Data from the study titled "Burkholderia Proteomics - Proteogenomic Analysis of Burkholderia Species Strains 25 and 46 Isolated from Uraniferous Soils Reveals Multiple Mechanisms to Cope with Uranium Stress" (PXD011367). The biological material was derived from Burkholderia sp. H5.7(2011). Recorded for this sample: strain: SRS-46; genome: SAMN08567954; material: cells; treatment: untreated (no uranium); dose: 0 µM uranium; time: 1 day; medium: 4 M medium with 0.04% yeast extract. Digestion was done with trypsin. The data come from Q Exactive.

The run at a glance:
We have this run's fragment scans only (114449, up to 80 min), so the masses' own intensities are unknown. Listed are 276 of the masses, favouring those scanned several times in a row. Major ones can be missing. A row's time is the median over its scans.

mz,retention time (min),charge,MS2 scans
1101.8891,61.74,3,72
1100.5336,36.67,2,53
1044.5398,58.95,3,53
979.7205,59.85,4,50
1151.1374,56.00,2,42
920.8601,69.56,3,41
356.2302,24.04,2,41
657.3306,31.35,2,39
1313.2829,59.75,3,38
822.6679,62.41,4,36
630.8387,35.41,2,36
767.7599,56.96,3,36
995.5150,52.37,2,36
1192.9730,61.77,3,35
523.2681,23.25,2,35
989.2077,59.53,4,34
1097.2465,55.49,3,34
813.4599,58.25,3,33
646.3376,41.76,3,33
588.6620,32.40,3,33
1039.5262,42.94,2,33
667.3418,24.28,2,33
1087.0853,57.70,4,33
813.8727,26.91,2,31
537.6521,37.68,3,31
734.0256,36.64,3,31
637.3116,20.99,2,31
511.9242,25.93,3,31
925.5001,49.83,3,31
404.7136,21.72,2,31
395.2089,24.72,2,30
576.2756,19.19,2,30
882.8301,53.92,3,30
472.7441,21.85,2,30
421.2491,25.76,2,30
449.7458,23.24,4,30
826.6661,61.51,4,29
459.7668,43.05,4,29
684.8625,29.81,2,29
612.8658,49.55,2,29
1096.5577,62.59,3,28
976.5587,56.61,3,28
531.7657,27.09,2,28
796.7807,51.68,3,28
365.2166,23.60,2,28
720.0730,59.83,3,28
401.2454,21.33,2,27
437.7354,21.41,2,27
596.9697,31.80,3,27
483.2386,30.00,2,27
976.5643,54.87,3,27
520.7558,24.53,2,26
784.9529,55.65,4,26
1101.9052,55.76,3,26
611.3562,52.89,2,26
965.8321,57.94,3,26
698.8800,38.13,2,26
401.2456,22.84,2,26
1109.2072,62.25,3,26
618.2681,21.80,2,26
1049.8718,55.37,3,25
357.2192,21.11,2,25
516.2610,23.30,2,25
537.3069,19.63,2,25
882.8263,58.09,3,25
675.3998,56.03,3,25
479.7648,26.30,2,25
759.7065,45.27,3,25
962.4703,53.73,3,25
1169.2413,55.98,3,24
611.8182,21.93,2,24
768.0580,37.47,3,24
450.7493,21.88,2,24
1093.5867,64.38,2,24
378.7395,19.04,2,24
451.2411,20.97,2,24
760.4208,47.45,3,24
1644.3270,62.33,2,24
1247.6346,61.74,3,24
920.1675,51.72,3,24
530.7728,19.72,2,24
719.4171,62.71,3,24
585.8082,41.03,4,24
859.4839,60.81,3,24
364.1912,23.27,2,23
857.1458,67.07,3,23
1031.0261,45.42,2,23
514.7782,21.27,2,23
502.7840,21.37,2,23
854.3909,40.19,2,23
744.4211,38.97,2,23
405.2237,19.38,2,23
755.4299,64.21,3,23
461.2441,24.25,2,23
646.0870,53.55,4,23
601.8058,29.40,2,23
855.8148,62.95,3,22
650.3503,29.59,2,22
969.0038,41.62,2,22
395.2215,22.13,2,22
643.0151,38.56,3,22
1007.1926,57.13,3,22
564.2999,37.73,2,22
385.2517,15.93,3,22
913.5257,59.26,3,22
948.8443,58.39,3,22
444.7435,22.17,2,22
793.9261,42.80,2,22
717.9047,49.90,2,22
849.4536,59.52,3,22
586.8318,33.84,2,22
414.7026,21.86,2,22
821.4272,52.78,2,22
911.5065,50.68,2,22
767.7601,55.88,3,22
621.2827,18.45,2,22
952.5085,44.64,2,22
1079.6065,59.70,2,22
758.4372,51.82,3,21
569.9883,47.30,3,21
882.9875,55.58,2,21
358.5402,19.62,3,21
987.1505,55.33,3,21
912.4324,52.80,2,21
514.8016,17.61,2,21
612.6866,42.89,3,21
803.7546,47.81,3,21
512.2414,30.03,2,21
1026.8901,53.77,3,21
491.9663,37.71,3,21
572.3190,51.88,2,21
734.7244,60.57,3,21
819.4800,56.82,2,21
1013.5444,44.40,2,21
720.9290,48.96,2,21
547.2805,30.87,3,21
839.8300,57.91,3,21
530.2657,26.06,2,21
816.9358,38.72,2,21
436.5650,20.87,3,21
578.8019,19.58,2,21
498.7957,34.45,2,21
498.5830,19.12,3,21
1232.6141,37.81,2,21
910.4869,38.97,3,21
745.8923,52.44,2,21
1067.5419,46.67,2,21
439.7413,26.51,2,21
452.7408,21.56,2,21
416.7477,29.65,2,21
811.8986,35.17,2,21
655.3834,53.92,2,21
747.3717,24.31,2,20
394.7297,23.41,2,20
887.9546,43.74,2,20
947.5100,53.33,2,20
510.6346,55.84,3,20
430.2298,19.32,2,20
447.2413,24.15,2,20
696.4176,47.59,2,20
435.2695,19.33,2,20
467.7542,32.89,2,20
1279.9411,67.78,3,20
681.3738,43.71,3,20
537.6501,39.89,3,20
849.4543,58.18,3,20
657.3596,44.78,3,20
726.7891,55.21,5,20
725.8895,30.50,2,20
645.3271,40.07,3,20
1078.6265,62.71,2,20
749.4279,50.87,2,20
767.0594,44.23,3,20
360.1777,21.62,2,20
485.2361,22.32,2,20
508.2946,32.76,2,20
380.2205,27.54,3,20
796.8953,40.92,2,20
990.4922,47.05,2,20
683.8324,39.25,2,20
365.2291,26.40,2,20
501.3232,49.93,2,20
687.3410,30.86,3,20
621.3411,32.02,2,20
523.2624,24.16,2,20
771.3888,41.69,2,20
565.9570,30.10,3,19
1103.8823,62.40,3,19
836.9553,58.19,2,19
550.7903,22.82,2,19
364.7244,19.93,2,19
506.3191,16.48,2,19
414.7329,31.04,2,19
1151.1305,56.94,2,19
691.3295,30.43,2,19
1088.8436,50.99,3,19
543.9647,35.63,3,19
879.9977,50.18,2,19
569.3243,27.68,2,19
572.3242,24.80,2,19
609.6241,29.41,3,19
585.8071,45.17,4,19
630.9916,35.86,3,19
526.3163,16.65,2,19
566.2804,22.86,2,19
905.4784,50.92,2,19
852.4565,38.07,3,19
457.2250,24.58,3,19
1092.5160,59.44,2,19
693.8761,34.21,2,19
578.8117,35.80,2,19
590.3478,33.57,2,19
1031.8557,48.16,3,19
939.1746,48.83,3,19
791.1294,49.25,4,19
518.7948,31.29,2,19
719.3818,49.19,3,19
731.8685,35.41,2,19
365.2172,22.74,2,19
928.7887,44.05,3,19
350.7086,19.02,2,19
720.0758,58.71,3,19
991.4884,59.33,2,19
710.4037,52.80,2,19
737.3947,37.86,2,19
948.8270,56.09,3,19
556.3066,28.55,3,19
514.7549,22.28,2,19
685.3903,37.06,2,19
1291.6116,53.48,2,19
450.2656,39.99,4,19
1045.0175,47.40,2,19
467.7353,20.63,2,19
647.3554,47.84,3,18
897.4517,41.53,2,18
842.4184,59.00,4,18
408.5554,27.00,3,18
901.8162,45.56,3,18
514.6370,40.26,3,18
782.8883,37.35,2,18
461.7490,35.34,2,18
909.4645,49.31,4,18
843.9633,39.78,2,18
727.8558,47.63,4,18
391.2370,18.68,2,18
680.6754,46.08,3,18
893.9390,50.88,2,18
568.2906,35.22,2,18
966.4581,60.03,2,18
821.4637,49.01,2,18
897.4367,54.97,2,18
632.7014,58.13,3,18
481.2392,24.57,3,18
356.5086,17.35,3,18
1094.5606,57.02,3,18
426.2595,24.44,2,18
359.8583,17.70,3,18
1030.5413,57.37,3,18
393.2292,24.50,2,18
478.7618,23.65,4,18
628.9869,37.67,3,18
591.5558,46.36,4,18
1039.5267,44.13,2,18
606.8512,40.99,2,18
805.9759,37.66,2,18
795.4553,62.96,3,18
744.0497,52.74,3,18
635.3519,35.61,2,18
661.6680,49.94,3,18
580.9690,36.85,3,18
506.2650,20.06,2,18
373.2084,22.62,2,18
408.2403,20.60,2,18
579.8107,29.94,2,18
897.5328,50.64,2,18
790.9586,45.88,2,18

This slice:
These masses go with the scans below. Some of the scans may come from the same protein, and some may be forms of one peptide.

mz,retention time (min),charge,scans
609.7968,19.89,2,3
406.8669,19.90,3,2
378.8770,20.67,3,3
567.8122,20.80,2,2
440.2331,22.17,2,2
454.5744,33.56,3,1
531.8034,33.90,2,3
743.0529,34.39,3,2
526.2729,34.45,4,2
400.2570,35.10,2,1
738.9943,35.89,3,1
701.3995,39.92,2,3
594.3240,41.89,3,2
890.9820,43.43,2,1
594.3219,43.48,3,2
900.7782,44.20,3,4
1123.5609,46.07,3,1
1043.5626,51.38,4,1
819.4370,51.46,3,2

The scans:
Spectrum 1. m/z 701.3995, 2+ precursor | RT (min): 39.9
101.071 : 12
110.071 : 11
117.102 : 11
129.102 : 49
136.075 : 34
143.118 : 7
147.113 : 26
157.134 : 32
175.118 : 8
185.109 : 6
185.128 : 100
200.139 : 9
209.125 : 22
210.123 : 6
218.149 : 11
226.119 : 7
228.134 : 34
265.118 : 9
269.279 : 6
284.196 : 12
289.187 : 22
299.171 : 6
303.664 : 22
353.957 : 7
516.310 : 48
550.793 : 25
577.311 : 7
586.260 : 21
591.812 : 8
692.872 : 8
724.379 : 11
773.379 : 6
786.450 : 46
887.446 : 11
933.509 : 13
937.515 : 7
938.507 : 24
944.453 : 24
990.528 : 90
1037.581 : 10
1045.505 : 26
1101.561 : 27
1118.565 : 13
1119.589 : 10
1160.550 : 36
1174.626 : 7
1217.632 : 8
Plausible peptides:
1. IAVQGFGNVGGIAAK - 99%
Source protein: Glutamate dehydrogenase (DM43_2483, A0AA89CKR8, Burkholderia cepacia)
Annotated peaks:
147.113 → y1
218.149 → y2
289.187 → y3
516.310 → y6
786.450 → y9
933.509 → y10
990.528 → y11
185.128 → b2
284.196 → b3
129.102 → y1-H2O
200.139 → y2-H2O
1101.561 → y12-NH3
157.134 → a2
692.872 → prec-NH3(2+)
228.134 → internal VQ
299.171 → internal AVQ
101.071 → imm. Q

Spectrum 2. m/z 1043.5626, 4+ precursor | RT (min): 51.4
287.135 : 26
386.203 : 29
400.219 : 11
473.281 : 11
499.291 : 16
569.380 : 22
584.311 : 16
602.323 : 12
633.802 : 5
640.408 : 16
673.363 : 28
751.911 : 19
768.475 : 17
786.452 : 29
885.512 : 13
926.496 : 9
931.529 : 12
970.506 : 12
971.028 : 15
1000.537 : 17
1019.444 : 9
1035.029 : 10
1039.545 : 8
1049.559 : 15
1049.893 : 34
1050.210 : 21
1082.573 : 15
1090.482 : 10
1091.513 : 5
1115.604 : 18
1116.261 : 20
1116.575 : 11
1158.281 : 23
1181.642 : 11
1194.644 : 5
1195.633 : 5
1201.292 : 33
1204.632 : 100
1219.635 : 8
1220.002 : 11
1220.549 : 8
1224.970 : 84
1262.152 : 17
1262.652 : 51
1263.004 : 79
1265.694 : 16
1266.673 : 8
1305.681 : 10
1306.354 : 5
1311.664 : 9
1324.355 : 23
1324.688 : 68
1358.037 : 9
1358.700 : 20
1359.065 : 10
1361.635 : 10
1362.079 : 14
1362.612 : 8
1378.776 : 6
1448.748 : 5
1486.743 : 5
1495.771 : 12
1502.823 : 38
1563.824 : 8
Plausible peptides:
1. VTGQIAEQVVRPTGLVDPEIEVRPASSQVDDVLAEINAR - 99%
Source protein: UvrABC system protein B (uvrB, A0AAW3NK91, Burkholderia ubonensis)
Annotated peaks:
473.281 → y4
602.323 → y5
673.363 → y6
786.452 → y7
885.512 → y8
1000.537 → y9
970.506 → y18(2+)
1035.029 → y19(2+)
1204.632 → y22(2+)
1262.152 → y23(2+)
1311.664 → y24(2+)
1495.771 → y28(2+)
1049.559 → y29(3+)
1082.573 → y30(3+)
1115.604 → y31(3+)
1158.281 → y32(3+)
1201.292 → y33(3+)
1224.970 → y34(3+)
1262.652 → y35(3+)
1324.355 → y37(3+)
1358.037 → y38(3+)
386.203 → b4
499.291 → b5
926.496 → b9
1181.642 → b11
1116.575 → b21(2+)
584.311 → y5-H2O
1324.688 → y12-H2O
1195.633 → y22-H2O(2+)
1486.743 → y28-H2O(2+)
287.135 → internal TGQ
400.219 → internal TGQI
1049.893 → y29(3+) isotope

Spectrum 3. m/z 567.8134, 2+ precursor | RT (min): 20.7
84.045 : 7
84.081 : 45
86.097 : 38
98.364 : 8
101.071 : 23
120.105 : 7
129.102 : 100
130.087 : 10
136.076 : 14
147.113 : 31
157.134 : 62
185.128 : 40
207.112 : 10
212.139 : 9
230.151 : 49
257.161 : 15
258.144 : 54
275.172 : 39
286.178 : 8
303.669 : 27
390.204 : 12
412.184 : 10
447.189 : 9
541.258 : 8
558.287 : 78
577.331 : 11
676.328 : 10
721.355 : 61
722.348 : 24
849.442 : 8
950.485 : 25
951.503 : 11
Plausible peptides:
1. ALTKYPADQK - 99%
Source protein: NADH-quinone oxidoreductase, E subunit (nuoE, A0AA88Z4X1, Burkholderia cepacia)
Annotated peaks:
147.113 → y1
275.172 → y2
390.204 → y3
558.287 → y5
721.355 → y6
849.442 → y7
950.485 → y8
185.128 → b2
286.178 → b3
577.331 → b5
129.102 → y1-H2O
130.087 → y1-NH3
257.161 → y2-H2O
258.144 → y2-NH3
541.258 → y5-NH3
157.134 → a2
212.139 → internal TK-H2O
230.151 → internal TK
412.184 → internal PADQ
447.189 → internal YPAD
84.045 → imm. Q-NH3
84.081 → imm. K-NH3
86.097 → imm. L/I
101.071 → imm. Q
136.076 → imm. Y

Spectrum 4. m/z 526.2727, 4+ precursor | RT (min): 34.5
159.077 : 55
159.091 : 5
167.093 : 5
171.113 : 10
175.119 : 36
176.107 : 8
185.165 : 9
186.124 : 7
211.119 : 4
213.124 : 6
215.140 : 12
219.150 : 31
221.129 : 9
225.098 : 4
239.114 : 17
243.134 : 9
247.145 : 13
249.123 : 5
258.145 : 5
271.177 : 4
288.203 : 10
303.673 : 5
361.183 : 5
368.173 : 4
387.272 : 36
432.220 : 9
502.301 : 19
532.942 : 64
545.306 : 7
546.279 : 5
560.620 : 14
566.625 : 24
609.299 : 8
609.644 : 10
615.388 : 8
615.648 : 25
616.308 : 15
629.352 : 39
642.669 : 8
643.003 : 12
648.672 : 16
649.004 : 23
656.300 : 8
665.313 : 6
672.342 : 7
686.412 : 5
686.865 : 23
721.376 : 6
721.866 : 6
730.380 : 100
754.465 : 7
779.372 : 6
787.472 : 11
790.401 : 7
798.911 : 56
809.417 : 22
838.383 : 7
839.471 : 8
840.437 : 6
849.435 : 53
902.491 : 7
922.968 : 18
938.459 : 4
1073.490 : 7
Plausible peptides:
1. SAVFTHSDAQRDTALDVIR - 99%
Source protein: Peptide methionine sulfoxide reductase MsrA (msrA, A0A1B4LG32, Burkholderia ubonensis)
Annotated peaks:
175.119 → y1
288.203 → y2
387.272 → y3
502.301 → y4
615.388 → y5
787.472 → y7
902.491 → y8
629.352 → y11(2+)
686.865 → y12(2+)
730.380 → y13(2+)
798.911 → y14(2+)
532.942 → y14(3+)
849.435 → y15(2+)
566.625 → y15(3+)
922.968 → y16(2+)
615.648 → y16(3+)
648.672 → y17(3+)
159.077 → b2
258.145 → b3
271.177 → y2-NH3
721.376 → y13-H2O(2+)
721.866 → y13-NH3(2+)
790.401 → y14-NH3(2+)
171.113 → internal AV
211.119 → internal TH-CO
219.150 → internal VF-CO
221.129 → internal FT-CO
225.098 → internal HS
239.114 → internal TH
247.145 → internal VF
249.123 → internal FT
649.004 → y17(3+) isotope

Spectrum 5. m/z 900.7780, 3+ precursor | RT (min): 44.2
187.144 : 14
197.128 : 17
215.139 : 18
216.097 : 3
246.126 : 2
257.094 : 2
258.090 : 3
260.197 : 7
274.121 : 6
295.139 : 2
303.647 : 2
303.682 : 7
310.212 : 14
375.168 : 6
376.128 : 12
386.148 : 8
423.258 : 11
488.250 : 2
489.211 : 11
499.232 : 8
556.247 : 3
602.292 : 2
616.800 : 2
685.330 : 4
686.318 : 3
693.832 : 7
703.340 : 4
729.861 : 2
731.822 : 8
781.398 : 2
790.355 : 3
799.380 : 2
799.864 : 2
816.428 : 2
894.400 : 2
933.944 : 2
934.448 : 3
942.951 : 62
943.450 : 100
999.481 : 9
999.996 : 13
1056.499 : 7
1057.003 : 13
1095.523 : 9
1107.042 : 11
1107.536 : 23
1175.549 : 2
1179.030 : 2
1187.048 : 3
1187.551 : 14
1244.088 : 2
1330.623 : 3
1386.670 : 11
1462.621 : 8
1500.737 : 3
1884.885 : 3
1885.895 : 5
Plausible peptides:
1. ITLC(cam)TNLPC(cam)QLGPHGGAEATADYLK - 99%
Source protein: NADH-quinone oxidoreductase, E subunit (nuoE, A0AA88Z4X1, Burkholderia cepacia)
Annotated peaks:
260.197 → y2
423.258 → y3
781.398 → y7
1095.523 → y11
616.800 → y12(2+)
1386.670 → y14
693.832 → y14(2+)
1884.885 → y18
942.951 → y18(2+)
999.481 → y19(2+)
1056.499 → y20(2+)
1107.042 → y21(2+)
1187.048 → y22(2+)
215.139 → b2
488.250 → b4
703.340 → b6
816.428 → b7
933.944 → y18-H2O(2+)
934.448 → y18-NH3(2+)
197.128 → b2-H2O
310.212 → b3-H2O
685.330 → b6-H2O
686.318 → b6-NH3
187.144 → a2
216.097 → internal TN
246.126 → internal LC(cam)-CO
258.090 → internal PC(cam)
274.121 → internal LC(cam)
375.168 → internal TLC(cam)
376.128 → internal C(cam)TN
386.148 → internal PC(cam)Q
489.211 → internal LC(cam)TN
499.232 → internal LPC(cam)Q
943.450 → y18(2+) isotope
1057.003 → y20(2+) isotope
1107.536 → y21(2+) isotope
1885.895 → y18 isotope

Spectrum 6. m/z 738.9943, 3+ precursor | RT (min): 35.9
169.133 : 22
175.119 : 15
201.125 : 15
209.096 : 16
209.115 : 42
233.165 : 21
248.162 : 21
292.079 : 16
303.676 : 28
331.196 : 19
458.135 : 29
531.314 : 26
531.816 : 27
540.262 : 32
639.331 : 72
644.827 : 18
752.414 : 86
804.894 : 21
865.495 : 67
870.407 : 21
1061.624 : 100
Plausible peptides:
1. EGEC(cam)MGSC(cam)GDAPVLLVNNHR - 90%
Source protein: NADH-quinone oxidoreductase, E subunit (nuoE, A0AA88Z4X1, Burkholderia cepacia)
Annotated peaks:
175.119 → y1
540.262 → y4
639.331 → y5
752.414 → y6
865.495 → y7
1061.624 → y9
531.314 → y9(2+)
804.894 → y15(2+)
870.407 → y16(2+)
458.135 → b4-H2O
292.079 → internal C(cam)M
531.816 → y9(2+) isotope

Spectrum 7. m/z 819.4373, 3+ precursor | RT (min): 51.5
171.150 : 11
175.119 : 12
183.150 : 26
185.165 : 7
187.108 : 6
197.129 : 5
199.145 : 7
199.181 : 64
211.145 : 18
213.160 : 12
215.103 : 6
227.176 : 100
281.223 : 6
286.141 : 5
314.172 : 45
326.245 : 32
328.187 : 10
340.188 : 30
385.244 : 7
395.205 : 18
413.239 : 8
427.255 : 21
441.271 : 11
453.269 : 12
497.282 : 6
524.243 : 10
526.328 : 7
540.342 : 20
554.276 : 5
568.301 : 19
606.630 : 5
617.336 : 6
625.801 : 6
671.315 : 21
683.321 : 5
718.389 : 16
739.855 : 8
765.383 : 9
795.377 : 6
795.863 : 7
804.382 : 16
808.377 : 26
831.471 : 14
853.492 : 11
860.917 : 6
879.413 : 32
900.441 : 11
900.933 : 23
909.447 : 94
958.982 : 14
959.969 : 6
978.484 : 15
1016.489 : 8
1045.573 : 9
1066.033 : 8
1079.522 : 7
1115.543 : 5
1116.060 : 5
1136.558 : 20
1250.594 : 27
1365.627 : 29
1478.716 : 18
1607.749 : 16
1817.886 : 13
Plausible peptides:
1. ILVVDVPIELDNGTVAHFEGYR - 99%
Source protein: Glutamate dehydrogenase (DM43_2483, A0AA89CKR8, Burkholderia cepacia)
Annotated peaks:
175.119 → y1
395.205 → y3
524.243 → y4
671.315 → y5
808.377 → y6
879.413 → y7
978.484 → y8
1079.522 → y9
1136.558 → y10
1250.594 → y11
625.801 → y11(2+)
1365.627 → y12
683.321 → y12(2+)
1478.716 → y13
739.855 → y13(2+)
1607.749 → y14
804.382 → y14(2+)
860.917 → y15(2+)
1817.886 → y16
909.447 → y16(2+)
958.982 → y17(2+)
1016.489 → y18(2+)
1066.033 → y19(2+)
227.176 → b2
326.245 → b3
540.342 → b5
795.377 → y14-H2O(2+)
795.863 → y14-NH3(2+)
900.441 → y16-H2O(2+)
900.933 → y16-NH3(2+)
199.181 → a2
171.150 → internal VV-CO
183.150 → internal PI-CO
185.165 → internal LV-CO
187.108 → internal VD-CO
197.129 → internal VP
199.145 → internal VV
211.145 → internal PI
213.160 → internal LV
215.103 → internal VD
314.172 → internal VVD
340.188 → internal PIE
413.239 → internal VVDV
427.255 → internal LVVD
453.269 → internal PIEL
568.301 → internal PIELD

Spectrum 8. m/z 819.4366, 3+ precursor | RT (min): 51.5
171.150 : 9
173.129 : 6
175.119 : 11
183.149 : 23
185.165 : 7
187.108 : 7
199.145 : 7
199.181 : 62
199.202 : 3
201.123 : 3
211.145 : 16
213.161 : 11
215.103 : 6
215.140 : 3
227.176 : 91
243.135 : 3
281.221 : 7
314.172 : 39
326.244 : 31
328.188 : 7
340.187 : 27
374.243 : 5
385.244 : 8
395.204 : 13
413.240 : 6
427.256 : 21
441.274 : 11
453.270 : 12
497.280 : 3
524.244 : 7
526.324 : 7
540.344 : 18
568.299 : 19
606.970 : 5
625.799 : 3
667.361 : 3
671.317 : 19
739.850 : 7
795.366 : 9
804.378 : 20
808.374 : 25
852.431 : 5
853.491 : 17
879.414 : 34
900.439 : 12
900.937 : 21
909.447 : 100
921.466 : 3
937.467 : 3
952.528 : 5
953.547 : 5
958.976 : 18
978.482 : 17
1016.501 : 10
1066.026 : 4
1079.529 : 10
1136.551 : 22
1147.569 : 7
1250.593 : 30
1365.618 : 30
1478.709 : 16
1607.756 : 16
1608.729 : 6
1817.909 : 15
Same precursor as scan 7 and at about the same time. Recurring here: that scan's y13, y13(2+), y14, y14(2+), y16(2+), y17(2+), y18(2+) and y19(2+).
Plausible peptides:
1. ILVVDVPIELDNGTVAHFEGYR - 99%
Source protein: Glutamate dehydrogenase (DM43_2483, A0AA89CKR8, Burkholderia cepacia)
Annotated peaks:
175.119 → y1
395.204 → y3
524.244 → y4
671.317 → y5
808.374 → y6
879.414 → y7
978.482 → y8
1079.529 → y9
1136.551 → y10
1250.593 → y11
625.799 → y11(2+)
1365.618 → y12
1478.709 → y13
739.850 → y13(2+)
1607.756 → y14
804.378 → y14(2+)
909.447 → y16(2+)
958.976 → y17(2+)
1016.501 → y18(2+)
1066.026 → y19(2+)
227.176 → b2
326.244 → b3
540.344 → b5
795.366 → y14-H2O(2+)
900.439 → y16-H2O(2+)
900.937 → y16-NH3(2+)
199.181 → a2
171.150 → internal VV-CO
173.129 → internal TV-CO
183.149 → internal PI-CO
185.165 → internal LV-CO
187.108 → internal VD-CO
199.145 → internal VV
201.123 → internal TV
211.145 → internal PI
213.161 → internal LV
215.103 → internal VD
215.140 → internal IE-CO
243.135 → internal IE
314.172 → internal VVD
340.187 → internal PIE
413.240 → internal VVDV
427.256 → internal LVVD
453.270 → internal PIEL
568.299 → internal PIELD

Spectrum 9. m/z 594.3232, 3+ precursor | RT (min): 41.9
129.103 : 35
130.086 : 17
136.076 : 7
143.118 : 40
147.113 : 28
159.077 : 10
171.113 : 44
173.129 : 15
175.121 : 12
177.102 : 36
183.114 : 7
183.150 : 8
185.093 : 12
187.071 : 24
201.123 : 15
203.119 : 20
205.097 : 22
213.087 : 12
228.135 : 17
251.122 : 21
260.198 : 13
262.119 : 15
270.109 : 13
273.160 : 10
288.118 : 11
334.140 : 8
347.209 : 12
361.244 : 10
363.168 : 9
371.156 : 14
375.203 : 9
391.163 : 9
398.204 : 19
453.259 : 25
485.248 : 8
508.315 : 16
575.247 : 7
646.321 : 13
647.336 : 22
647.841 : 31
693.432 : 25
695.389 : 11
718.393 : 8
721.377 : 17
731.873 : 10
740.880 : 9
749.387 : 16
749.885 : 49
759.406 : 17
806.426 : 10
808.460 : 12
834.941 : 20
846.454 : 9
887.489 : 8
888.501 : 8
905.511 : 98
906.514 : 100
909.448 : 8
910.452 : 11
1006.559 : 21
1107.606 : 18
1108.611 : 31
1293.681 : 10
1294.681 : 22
Plausible peptides:
1. LGIGFGETTPDGKFTLK - 99%
Source protein: a variant or close relative of NADH-quinone oxidoreductase, E subunit (nuoE, A0AA88Z4X1, Burkholderia cepacia)
Annotated peaks:
147.113 → y1
260.198 → y2
361.244 → y3
508.315 → y4
693.432 → y6
808.460 → y7
905.511 → y8
453.259 → y8(2+)
1006.559 → y9
1107.606 → y10
1293.681 → y12
647.336 → y12(2+)
749.387 → y14(2+)
171.113 → b2
129.103 → y1-H2O
130.086 → y1-NH3
143.118 → a2
228.135 → internal GIG
262.119 → internal GFG
270.109 → internal PDG
288.118 → internal GET
334.140 → internal FGE
371.156 → internal TPDG
375.203 → internal GIGF
391.163 → internal GFGE
398.204 → internal PDGK
646.321 → internal PDGKFT
647.841 → y12(2+) isotope
906.514 → y8 isotope

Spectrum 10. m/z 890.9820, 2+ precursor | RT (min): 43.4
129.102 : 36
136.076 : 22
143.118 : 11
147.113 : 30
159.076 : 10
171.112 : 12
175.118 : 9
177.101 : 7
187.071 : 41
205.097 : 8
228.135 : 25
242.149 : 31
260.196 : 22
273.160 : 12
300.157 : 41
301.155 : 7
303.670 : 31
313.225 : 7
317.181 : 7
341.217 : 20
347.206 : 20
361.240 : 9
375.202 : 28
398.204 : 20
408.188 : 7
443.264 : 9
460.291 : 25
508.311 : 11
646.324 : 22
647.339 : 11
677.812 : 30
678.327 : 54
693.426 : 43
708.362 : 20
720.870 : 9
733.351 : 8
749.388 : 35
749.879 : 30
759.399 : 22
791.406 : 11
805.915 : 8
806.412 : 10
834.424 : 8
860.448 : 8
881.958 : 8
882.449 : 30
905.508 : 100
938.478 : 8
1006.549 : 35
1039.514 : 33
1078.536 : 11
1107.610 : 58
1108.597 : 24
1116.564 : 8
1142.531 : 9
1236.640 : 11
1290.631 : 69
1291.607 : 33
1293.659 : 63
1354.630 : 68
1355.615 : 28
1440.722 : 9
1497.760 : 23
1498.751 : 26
The same neutral mass as scan 9, at another charge, but 2 min later. Shared peaks include that scan's y4, y6, y8, y9, y10, y12, y12(2+) and y14(2+).
Plausible peptides:
1. LGIGFGETTPDGKFTLK - 99%
Source protein: a variant or close relative of NADH-quinone oxidoreductase, E subunit (nuoE, A0AA88Z4X1, Burkholderia cepacia)
Annotated peaks:
147.113 → y1
260.196 → y2
361.240 → y3
508.311 → y4
693.426 → y6
905.508 → y8
1006.549 → y9
1107.610 → y10
1236.640 → y11
1293.659 → y12
647.339 → y12(2+)
1440.722 → y13
720.870 → y13(2+)
1497.760 → y14
749.388 → y14(2+)
805.915 → y15(2+)
834.424 → y16(2+)
171.112 → b2
341.217 → b4
129.102 → y1-H2O
143.118 → a2
313.225 → a4
881.958 → prec-H2O(2+)
882.449 → prec-NH3(2+)
228.135 → internal GIG
300.157 → internal TTP
375.202 → internal GIGF
398.204 → internal PDGK
806.412 → y15(2+) isotope
1498.751 → y14 isotope

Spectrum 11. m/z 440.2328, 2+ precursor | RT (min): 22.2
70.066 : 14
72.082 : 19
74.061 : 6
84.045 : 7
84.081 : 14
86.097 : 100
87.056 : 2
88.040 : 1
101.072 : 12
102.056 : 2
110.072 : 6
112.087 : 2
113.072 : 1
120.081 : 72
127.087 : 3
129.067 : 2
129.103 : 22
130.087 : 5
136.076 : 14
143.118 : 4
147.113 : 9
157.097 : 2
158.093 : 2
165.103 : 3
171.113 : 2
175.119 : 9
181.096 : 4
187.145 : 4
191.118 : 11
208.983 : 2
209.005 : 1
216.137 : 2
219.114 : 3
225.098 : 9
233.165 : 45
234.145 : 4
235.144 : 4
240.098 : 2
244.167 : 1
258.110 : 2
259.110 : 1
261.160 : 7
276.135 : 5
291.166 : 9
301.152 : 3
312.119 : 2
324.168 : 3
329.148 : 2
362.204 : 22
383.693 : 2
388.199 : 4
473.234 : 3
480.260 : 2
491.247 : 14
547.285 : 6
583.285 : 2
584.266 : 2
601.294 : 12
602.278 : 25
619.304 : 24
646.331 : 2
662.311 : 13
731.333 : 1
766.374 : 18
Plausible peptides:
1. LFQEAGSK - 99%
Source protein: a variant or close relative of Glutamate dehydrogenase (DM43_2483, A0AA89CKR8, Burkholderia cepacia)
Annotated peaks:
147.113 → y1
234.145 → y2
291.166 → y3
362.204 → y4
491.247 → y5
619.304 → y6
766.374 → y7
383.693 → y7(2+)
261.160 → b2
129.103 → y1-H2O
130.087 → y1-NH3
216.137 → y2-H2O
473.234 → y5-H2O
601.294 → y6-H2O
602.278 → y6-NH3
301.152 → y6-H2O(2+)
233.165 → a2
129.067 → internal AG
240.098 → internal QE-H2O
258.110 → internal QE
276.135 → internal FQ
329.148 → internal QEA
84.045 → imm. E-H2O
84.081 → imm. K-NH3
86.097 → imm. L/I
101.072 → imm. Q
102.056 → imm. E
120.081 → imm. F

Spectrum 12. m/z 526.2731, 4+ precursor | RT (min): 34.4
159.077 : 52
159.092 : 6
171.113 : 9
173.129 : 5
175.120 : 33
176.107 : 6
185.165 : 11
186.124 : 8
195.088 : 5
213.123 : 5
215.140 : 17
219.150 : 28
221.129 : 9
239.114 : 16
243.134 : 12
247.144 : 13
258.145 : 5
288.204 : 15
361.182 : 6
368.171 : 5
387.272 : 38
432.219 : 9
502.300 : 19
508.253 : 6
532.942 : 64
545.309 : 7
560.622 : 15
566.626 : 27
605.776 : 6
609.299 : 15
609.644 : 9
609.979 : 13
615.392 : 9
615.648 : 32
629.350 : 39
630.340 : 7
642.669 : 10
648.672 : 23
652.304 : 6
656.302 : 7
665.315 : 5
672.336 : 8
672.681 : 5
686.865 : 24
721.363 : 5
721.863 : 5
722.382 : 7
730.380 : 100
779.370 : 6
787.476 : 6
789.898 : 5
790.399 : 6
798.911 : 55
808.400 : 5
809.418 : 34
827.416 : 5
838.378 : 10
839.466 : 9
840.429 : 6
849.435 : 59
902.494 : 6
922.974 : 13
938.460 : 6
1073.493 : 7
The same precursor as scan 4 and at about the same time. Recurring here: scan 4's y13(2+), y14(2+), y14(3+), y15(2+), y15(3+), y16(2+), y16(3+) and y17(3+).
Plausible peptides:
1. SAVFTHSDAQRDTALDVIR - 99%
Source protein: Peptide methionine sulfoxide reductase MsrA (msrA, A0A1B4LG32, Burkholderia ubonensis)
Annotated peaks:
175.120 → y1
288.204 → y2
387.272 → y3
502.300 → y4
787.476 → y7
902.494 → y8
629.350 → y11(2+)
686.865 → y12(2+)
730.380 → y13(2+)
798.911 → y14(2+)
532.942 → y14(3+)
849.435 → y15(2+)
566.626 → y15(3+)
922.974 → y16(2+)
615.648 → y16(3+)
648.672 → y17(3+)
159.077 → b2
258.145 → b3
721.863 → y13-NH3(2+)
789.898 → y14-H2O(2+)
790.399 → y14-NH3(2+)
840.429 → y15-H2O(2+)
171.113 → internal AV
219.150 → internal VF-CO
239.114 → internal TH
247.144 → internal VF

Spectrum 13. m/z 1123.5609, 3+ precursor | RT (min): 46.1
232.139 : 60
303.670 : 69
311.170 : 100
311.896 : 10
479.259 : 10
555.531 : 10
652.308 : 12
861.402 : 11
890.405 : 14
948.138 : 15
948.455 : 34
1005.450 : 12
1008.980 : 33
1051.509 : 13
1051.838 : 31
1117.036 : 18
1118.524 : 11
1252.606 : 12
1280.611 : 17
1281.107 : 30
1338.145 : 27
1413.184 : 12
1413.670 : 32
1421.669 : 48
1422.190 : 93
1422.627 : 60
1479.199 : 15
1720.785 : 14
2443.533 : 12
Plausible peptides: unassigned

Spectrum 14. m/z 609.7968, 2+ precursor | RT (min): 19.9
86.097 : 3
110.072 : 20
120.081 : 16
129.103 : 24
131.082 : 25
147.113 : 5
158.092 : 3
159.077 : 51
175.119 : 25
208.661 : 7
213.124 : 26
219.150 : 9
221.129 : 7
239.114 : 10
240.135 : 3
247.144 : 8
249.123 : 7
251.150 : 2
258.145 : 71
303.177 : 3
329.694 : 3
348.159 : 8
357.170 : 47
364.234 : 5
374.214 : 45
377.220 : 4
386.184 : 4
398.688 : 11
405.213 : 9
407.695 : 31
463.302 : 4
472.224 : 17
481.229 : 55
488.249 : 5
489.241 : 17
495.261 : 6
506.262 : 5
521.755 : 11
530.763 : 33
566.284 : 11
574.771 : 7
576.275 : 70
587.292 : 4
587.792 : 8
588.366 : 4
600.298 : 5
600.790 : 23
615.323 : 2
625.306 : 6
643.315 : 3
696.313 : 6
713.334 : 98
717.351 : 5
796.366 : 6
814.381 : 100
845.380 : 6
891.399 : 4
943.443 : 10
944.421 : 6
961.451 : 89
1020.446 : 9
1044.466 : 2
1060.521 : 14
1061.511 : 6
Against scan 4, this peptide measures about 883.48 Da lighter. The peaks in common include scan 4's b2, b3 and y1. Moved by the same mass, divided by the ion's charge: that scan's y14(2+) to 357.170 (y6(2+) here), y15(2+) to 407.695 (y7(2+) here), y16(2+) to 481.229 (y8(2+) here).
Plausible peptides:
1. SAVFTHSDAQR - 99%
Source protein: Peptide methionine sulfoxide reductase MsrA (msrA, A0A1B4LG32, Burkholderia ubonensis)
Annotated peaks:
175.119 → y1
303.177 → y2
374.214 → y3
489.241 → y4
576.275 → y5
713.334 → y6
357.170 → y6(2+)
814.381 → y7
407.695 → y7(2+)
961.451 → y8
481.229 → y8(2+)
1060.521 → y9
530.763 → y9(2+)
566.284 → y10(2+)
159.077 → b2
258.145 → b3
405.213 → b4
506.262 → b5
643.315 → b6
845.380 → b8
1044.466 → b10
158.092 → y1-NH3
696.313 → y6-NH3
796.366 → y7-H2O
398.688 → y7-H2O(2+)
943.443 → y8-H2O
944.421 → y8-NH3
521.755 → y9-H2O(2+)
240.135 → b3-H2O
488.249 → b5-H2O
625.306 → b6-H2O
131.082 → a2
377.220 → a4
615.323 → a6
600.790 → prec-H2O(2+)
219.150 → internal VF-CO
221.129 → internal FT-CO
239.114 → internal TH
247.144 → internal VF
249.123 → internal FT
386.184 → internal FTH
110.072 → imm. H
120.081 → imm. F

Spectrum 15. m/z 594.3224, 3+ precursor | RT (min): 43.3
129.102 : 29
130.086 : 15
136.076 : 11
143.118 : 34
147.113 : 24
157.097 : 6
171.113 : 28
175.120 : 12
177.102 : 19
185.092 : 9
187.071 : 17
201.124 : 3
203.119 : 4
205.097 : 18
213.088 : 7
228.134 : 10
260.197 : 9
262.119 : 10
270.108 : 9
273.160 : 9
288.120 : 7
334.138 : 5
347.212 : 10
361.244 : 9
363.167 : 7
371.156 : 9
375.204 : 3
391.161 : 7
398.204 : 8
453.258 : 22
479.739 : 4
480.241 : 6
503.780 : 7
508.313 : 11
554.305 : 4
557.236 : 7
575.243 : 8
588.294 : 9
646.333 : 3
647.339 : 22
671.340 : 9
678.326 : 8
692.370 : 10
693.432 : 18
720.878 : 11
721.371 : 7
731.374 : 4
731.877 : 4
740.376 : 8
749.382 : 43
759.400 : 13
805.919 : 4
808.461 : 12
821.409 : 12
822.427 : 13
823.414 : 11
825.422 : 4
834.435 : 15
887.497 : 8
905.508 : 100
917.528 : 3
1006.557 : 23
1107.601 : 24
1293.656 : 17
The same precursor as scan 9. Recurring here: scan 9's y7, y8, y8(2+), y9, y10, y12, y12(2+) and y14(2+).
Plausible peptides:
1. LGIGFGETTPDGKFTLK - 99%
Source protein: a variant or close relative of NADH-quinone oxidoreductase, E subunit (nuoE, A0AA88Z4X1, Burkholderia cepacia)
Annotated peaks:
147.113 → y1
260.197 → y2
361.244 → y3
508.313 → y4
693.432 → y6
808.461 → y7
905.508 → y8
453.258 → y8(2+)
1006.557 → y9
503.780 → y9(2+)
1107.601 → y10
554.305 → y10(2+)
1293.656 → y12
647.339 → y12(2+)
720.878 → y13(2+)
749.382 → y14(2+)
805.919 → y15(2+)
834.435 → y16(2+)
171.113 → b2
129.102 → y1-H2O
130.086 → y1-NH3
887.497 → y8-H2O
740.376 → y14-H2O(2+)
825.422 → y16-H2O(2+)
143.118 → a2
177.102 → internal GF-CO
185.092 → internal PD-CO
187.071 → internal GE
205.097 → internal GF
213.088 → internal PD
228.134 → internal GIG
262.119 → internal GFG
270.108 → internal PDG
288.120 → internal GET
334.138 → internal FGE
371.156 → internal TPDG
375.204 → internal GIGF
391.161 → internal GFGE
398.204 → internal PDGK

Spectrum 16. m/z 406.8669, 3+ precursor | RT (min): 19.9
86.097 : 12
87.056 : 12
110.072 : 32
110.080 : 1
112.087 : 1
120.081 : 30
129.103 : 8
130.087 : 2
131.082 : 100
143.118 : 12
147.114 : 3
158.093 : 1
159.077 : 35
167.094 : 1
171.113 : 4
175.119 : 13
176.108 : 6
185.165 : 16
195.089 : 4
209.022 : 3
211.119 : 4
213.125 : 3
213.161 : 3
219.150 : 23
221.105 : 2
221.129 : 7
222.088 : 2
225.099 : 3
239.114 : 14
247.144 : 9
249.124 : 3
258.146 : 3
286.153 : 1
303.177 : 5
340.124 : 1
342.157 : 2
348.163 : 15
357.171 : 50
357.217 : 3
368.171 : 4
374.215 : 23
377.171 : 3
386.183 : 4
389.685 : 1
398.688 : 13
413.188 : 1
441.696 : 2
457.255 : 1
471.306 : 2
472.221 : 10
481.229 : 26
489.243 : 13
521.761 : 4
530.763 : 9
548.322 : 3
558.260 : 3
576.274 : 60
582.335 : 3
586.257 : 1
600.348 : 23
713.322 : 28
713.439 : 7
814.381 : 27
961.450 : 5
The same neutral mass as scan 14, at another charge and at about the same time. The peaks in common include that scan's y3, y4, y5, y6(2+), y7, y8, y8(2+) and y9(2+).
Plausible peptides:
1. SAVFTHSDAQR - 99%
Source protein: Peptide methionine sulfoxide reductase MsrA (msrA, A0A1B4LG32, Burkholderia ubonensis)
Annotated peaks:
175.119 → y1
303.177 → y2
374.215 → y3
489.243 → y4
576.274 → y5
357.171 → y6(2+)
814.381 → y7
961.450 → y8
481.229 → y8(2+)
530.763 → y9(2+)
159.077 → b2
258.146 → b3
158.093 → y1-NH3
286.153 → y2-NH3
558.260 → y5-H2O
348.163 → y6-H2O(2+)
398.688 → y7-H2O(2+)
521.761 → y9-H2O(2+)
131.082 → a2
143.118 → internal AV-CO
171.113 → internal AV
211.119 → internal TH-CO
219.150 → internal VF-CO
221.105 → internal TH-H2O
221.129 → internal FT-CO
225.099 → internal HS
239.114 → internal TH
247.144 → internal VF
249.124 → internal FT
340.124 → internal HSD
368.171 → internal FTH-H2O
386.183 → internal FTH
110.072 → imm. H
112.087 → imm. R-NH3
120.081 → imm. F

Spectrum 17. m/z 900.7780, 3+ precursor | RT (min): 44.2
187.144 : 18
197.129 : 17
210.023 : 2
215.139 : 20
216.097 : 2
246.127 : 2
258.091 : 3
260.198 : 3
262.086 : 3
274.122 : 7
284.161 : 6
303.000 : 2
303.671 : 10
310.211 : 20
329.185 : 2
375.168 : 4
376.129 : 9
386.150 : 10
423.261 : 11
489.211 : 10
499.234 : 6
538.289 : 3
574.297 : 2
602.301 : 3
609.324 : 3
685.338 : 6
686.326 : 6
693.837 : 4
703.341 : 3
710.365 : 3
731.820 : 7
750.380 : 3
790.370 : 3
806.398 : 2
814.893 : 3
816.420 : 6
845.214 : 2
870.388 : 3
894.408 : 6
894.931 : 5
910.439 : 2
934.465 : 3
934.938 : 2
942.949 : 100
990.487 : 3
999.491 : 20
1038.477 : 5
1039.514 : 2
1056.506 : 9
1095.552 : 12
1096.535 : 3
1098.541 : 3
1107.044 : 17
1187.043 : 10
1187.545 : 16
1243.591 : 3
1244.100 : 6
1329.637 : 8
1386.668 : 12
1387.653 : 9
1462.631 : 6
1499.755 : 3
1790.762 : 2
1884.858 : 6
The same precursor as scan 5 and at about the same time. Shared peaks include that scan's y14, y14(2+), y18, y18(2+), y19(2+), y20(2+), y21(2+) and y22(2+).
Plausible peptides:
1. ITLC(cam)TNLPC(cam)QLGPHGGAEATADYLK - 99%
Source protein: NADH-quinone oxidoreductase, E subunit (nuoE, A0AA88Z4X1, Burkholderia cepacia)
Annotated peaks:
260.198 → y2
423.261 → y3
538.289 → y4
609.324 → y5
710.365 → y6
910.439 → y8
1095.552 → y11
1329.637 → y13
1386.668 → y14
693.837 → y14(2+)
1499.755 → y15
750.380 → y15(2+)
894.408 → y17(2+)
1884.858 → y18
942.949 → y18(2+)
999.491 → y19(2+)
1056.506 → y20(2+)
1107.044 → y21(2+)
1187.043 → y22(2+)
1243.591 → y23(2+)
215.139 → b2
703.341 → b6
816.420 → b7
990.487 → y19-H2O(2+)
1098.541 → y21-NH3(2+)
197.129 → b2-H2O
310.211 → b3-H2O
685.338 → b6-H2O
686.326 → b6-NH3
187.144 → a2
216.097 → internal TN
246.127 → internal LC(cam)-CO
258.091 → internal PC(cam)
262.086 → internal C(cam)T
274.122 → internal LC(cam)
329.185 → internal TNL
375.168 → internal TLC(cam)
376.129 → internal C(cam)TN
386.150 → internal PC(cam)Q
489.211 → internal LC(cam)TN
499.234 → internal LPC(cam)Q
1187.545 → y22(2+) isotope
1244.100 → y23(2+) isotope

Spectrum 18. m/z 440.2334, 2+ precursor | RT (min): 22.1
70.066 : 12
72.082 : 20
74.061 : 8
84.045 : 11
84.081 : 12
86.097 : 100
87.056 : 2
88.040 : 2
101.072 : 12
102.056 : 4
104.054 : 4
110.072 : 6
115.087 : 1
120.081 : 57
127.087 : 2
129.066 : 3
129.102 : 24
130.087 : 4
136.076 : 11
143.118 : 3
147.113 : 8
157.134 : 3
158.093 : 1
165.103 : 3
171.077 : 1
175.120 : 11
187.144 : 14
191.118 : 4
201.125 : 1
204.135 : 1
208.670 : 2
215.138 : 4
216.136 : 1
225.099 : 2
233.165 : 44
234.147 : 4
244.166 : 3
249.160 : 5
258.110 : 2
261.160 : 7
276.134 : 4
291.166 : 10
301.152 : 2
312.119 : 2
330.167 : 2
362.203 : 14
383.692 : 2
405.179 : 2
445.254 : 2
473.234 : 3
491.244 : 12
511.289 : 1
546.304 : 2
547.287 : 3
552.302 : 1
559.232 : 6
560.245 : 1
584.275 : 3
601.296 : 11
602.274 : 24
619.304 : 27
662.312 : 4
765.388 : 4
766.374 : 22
The same precursor as scan 11 and at about the same time. The peaks in common include that scan's y1, y2, y3, y4, y5, y6, y7 and y7(2+).
Plausible peptides:
1. LFQEAGSK - 99%
Source protein: a variant or close relative of Glutamate dehydrogenase (DM43_2483, A0AA89CKR8, Burkholderia cepacia)
Annotated peaks:
147.113 → y1
234.147 → y2
291.166 → y3
362.203 → y4
491.244 → y5
619.304 → y6
766.374 → y7
383.692 → y7(2+)
261.160 → b2
129.102 → y1-H2O
130.087 → y1-NH3
216.136 → y2-H2O
473.234 → y5-H2O
601.296 → y6-H2O
602.274 → y6-NH3
301.152 → y6-H2O(2+)
233.165 → a2
129.066 → internal AG
258.110 → internal QE
276.134 → internal FQ
405.179 → internal FQE
84.045 → imm. E-H2O
84.081 → imm. K-NH3
86.097 → imm. L/I
101.072 → imm. Q
102.056 → imm. E
120.081 → imm. F

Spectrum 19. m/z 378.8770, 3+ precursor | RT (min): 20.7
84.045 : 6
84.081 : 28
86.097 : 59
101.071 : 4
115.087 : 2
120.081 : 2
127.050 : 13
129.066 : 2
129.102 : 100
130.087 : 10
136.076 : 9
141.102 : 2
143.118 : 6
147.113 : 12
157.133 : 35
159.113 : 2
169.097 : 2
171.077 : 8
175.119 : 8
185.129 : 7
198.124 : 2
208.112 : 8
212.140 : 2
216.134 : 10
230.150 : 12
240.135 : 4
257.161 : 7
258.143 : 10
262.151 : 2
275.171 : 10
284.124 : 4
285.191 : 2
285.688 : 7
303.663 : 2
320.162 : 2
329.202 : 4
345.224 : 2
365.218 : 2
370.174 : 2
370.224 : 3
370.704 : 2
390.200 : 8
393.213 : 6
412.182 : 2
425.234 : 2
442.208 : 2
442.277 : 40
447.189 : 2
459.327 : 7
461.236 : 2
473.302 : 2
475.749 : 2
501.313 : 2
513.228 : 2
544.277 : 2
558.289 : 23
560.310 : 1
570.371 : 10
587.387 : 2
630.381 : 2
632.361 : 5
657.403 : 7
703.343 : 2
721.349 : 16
The same neutral mass as scan 3, in a different charge state and at about the same time. Shared peaks include scan 3's b2, y1, y2, y3, y5 and y6.
Plausible peptides:
1. ALTKYPADQK - 99%
Source protein: NADH-quinone oxidoreductase, E subunit (nuoE, A0AA88Z4X1, Burkholderia cepacia)
Annotated peaks:
147.113 → y1
275.171 → y2
390.200 → y3
461.236 → y4
558.289 → y5
721.349 → y6
425.234 → y7(2+)
475.749 → y8(2+)
185.129 → b2
129.102 → y1-H2O
130.087 → y1-NH3
257.161 → y2-H2O
258.143 → y2-NH3
703.343 → y6-H2O
560.310 → b5-NH3
157.133 → a2
284.124 → internal PAD
393.213 → internal TKY
412.182 → internal PADQ
447.189 → internal YPAD
84.045 → imm. Q-NH3
84.081 → imm. K-NH3
86.097 → imm. L/I
101.071 → imm. Q
136.076 → imm. Y

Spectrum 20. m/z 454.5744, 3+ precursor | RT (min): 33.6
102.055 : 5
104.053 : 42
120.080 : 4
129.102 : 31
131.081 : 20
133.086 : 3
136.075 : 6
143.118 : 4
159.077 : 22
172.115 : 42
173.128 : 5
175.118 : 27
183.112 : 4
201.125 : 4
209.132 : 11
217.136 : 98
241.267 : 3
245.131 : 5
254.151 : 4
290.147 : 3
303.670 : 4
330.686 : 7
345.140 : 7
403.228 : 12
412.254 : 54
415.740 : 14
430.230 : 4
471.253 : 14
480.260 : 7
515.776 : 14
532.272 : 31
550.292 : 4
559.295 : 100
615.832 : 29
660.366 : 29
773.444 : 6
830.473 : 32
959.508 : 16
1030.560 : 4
Plausible peptides:
1. MISAEGLKEIDR - 99%
Source protein: NADH-quinone oxidoreductase, E subunit (nuoE, A0AA88Z4X1, Burkholderia cepacia)
Annotated peaks:
175.118 → y1
290.147 → y2
403.228 → y3
532.272 → y4
660.366 → y5
330.686 → y5(2+)
773.444 → y6
830.473 → y7
415.740 → y7(2+)
959.508 → y8
480.260 → y8(2+)
1030.560 → y9
515.776 → y9(2+)
559.295 → y10(2+)
615.832 → y11(2+)
245.131 → b2
471.253 → y8-H2O(2+)
550.292 → y10-H2O(2+)
217.136 → a2
131.081 → internal SA-CO
159.077 → internal SA
173.128 → internal IS-CO
183.112 → internal IS-H2O
201.125 → internal IS
345.140 → internal SAEG
102.055 → imm. E
104.053 → imm. M

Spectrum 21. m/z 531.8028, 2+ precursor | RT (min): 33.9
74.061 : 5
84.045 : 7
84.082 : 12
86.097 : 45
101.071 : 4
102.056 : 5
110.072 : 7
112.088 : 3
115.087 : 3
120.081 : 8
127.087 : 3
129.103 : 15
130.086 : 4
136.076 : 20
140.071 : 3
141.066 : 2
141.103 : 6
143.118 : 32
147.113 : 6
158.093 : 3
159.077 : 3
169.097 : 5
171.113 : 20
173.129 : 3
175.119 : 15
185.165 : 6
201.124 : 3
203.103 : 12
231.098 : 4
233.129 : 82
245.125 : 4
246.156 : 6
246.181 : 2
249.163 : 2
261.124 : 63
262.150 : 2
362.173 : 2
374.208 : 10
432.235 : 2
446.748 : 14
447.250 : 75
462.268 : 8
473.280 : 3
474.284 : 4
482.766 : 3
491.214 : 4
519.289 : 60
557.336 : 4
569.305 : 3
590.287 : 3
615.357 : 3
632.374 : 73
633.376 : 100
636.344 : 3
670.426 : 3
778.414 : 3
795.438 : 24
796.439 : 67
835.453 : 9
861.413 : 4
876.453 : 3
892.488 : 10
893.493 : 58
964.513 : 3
Plausible peptides:
1. VAPYLGSLSR - 99%
Source protein: Glutamate dehydrogenase (DM43_2483, A0AA89CKR8, Burkholderia cepacia)
Annotated peaks:
175.119 → y1
262.150 → y2
462.268 → y4
519.289 → y5
632.374 → y6
795.438 → y7
892.488 → y8
446.748 → y8(2+)
171.113 → b2
158.093 → y1-NH3
245.125 → y2-NH3
778.414 → y7-NH3
143.118 → a2
374.208 → internal PYL
86.097 → imm. L/I
112.088 → imm. R-NH3
136.076 → imm. Y

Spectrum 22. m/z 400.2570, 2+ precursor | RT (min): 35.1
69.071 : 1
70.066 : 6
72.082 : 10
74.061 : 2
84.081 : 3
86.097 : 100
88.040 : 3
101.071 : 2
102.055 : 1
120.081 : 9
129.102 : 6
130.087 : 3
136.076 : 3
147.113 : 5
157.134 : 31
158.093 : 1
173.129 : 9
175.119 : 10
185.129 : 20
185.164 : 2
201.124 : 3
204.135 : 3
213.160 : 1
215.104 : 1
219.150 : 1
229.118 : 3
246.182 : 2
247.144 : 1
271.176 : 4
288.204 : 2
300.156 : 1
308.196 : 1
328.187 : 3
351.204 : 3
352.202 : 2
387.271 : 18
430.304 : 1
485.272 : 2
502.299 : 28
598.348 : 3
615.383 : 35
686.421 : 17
Plausible peptides:
1. IALDVIR - 65%
2. LAIDVIR - 25%
I/L variants: identical fragment masses.
Source protein: a variant or close relative of Peptide methionine sulfoxide reductase MsrA (msrA, A0A1B4LG32, Burkholderia ubonensis)
Annotated peaks, taking the likeliest candidate:
175.119 → y1
288.204 → y2
387.271 → y3
502.299 → y4
615.383 → y5
308.196 → y5(2+)
686.421 → y6
185.129 → b2
158.093 → y1-NH3
271.176 → y2-NH3
485.272 → y4-NH3
157.134 → a2
185.164 → internal VI-CO
201.124 → internal LD-CO
213.160 → internal VI
215.104 → internal DV
229.118 → internal LD
300.156 → internal ALD
328.187 → internal LDV
72.082 → imm. V
86.097 → imm. L/I
88.040 → imm. D

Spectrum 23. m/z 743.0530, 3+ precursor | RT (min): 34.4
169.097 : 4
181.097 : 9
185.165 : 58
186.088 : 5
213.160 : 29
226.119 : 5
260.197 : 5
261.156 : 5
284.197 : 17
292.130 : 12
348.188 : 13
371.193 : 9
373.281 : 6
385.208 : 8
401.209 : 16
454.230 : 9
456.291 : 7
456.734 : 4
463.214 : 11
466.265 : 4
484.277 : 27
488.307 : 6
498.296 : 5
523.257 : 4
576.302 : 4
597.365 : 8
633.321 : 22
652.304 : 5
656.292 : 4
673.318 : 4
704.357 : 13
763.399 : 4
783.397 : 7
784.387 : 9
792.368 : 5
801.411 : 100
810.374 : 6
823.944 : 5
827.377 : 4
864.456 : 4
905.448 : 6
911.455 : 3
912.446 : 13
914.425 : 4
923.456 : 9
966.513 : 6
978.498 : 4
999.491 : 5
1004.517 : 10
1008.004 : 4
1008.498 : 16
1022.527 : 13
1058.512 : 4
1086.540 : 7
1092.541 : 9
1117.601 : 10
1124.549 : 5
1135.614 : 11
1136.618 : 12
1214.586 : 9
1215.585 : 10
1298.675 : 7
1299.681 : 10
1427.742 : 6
Plausible peptides:
1. VIAVQDHTGTIYQPAGLDSNK - 99%
Source protein: Glutamate dehydrogenase (DM43_2483, A0AA89CKR8, Burkholderia cepacia)
Annotated peaks:
261.156 → y2
348.188 → y3
463.214 → y4
576.302 → y5
633.321 → y6
704.357 → y7
801.411 → y8
401.209 → y8(2+)
1092.541 → y10
1008.004 → y19(2+)
213.160 → b2
284.197 → b3
864.456 → b8
1022.527 → b10
1135.614 → b11
1298.675 → b12
783.397 → y8-H2O
784.387 → y8-NH3
911.455 → y9-H2O
912.446 → y9-NH3
914.425 → y17-NH3(2+)
999.491 → y19-NH3(2+)
1004.517 → b10-H2O
1117.601 → b11-H2O
185.165 → a2
169.097 → internal PA
226.119 → internal QP
292.130 → internal YQ
454.230 → internal PAGLD
1136.618 → b11 isotope
1299.681 → b12 isotope

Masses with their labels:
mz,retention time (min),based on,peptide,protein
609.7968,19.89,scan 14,SAVFTHSDAQR,msrA
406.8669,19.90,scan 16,SAVFTHSDAQR,msrA
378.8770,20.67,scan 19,ALTKYPADQK,nuoE
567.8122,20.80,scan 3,ALTKYPADQK,nuoE
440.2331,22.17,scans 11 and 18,LFQEAGSK,a variant or close relative of Glutamate dehydrogenase (A0AA89CKR8)
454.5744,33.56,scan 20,MISAEGLKEIDR,nuoE
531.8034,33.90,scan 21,VAPYLGSLSR,Glutamate dehydrogenase (A0AA89CKR8)
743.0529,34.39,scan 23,VIAVQDHTGTIYQPAGLDSNK,Glutamate dehydrogenase (A0AA89CKR8)
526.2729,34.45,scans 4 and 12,SAVFTHSDAQRDTALDVIR,msrA
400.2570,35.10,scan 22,IALDVIR (I or L uncertain),a variant or close relative of msrA
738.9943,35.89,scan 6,EGEC(cam)MGSC(cam)GDAPVLLVNNHR,nuoE
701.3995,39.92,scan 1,IAVQGFGNVGGIAAK,Glutamate dehydrogenase (A0AA89CKR8)
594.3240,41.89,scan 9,LGIGFGETTPDGKFTLK,a variant or close relative of nuoE
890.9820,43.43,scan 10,LGIGFGETTPDGKFTLK,a variant or close relative of nuoE
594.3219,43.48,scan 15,LGIGFGETTPDGKFTLK,a variant or close relative of nuoE
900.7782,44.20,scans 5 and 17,ITLC(cam)TNLPC(cam)QLGPHGGAEATADYLK,nuoE
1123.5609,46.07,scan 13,not assigned,-
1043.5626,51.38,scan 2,VTGQIAEQVVRPTGLVDPEIEVRPASSQVDDVLAEINAR,uvrB
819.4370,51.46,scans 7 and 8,ILVVDVPIELDNGTVAHFEGYR,Glutamate dehydrogenase (A0AA89CKR8)

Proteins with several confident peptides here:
- Scans 1, 7, 8, 11, 18, 21 and 23: 5 peptides of Glutamate dehydrogenase (DM43_2483, A0AA89CKR8, Burkholderia cepacia) or of its close relatives.
- Scans 3, 5, 6, 9, 10, 15, 17, 19 and 20: 5 peptides of NADH-quinone oxidoreductase, E subunit (nuoE, A0AA88Z4X1, Burkholderia cepacia) or of its close relatives.
- Scans 4, 12, 14, 16 and 22: 3 peptides of Peptide methionine sulfoxide reductase MsrA (msrA, A0A1B4LG32, Burkholderia ubonensis) or of its close relatives.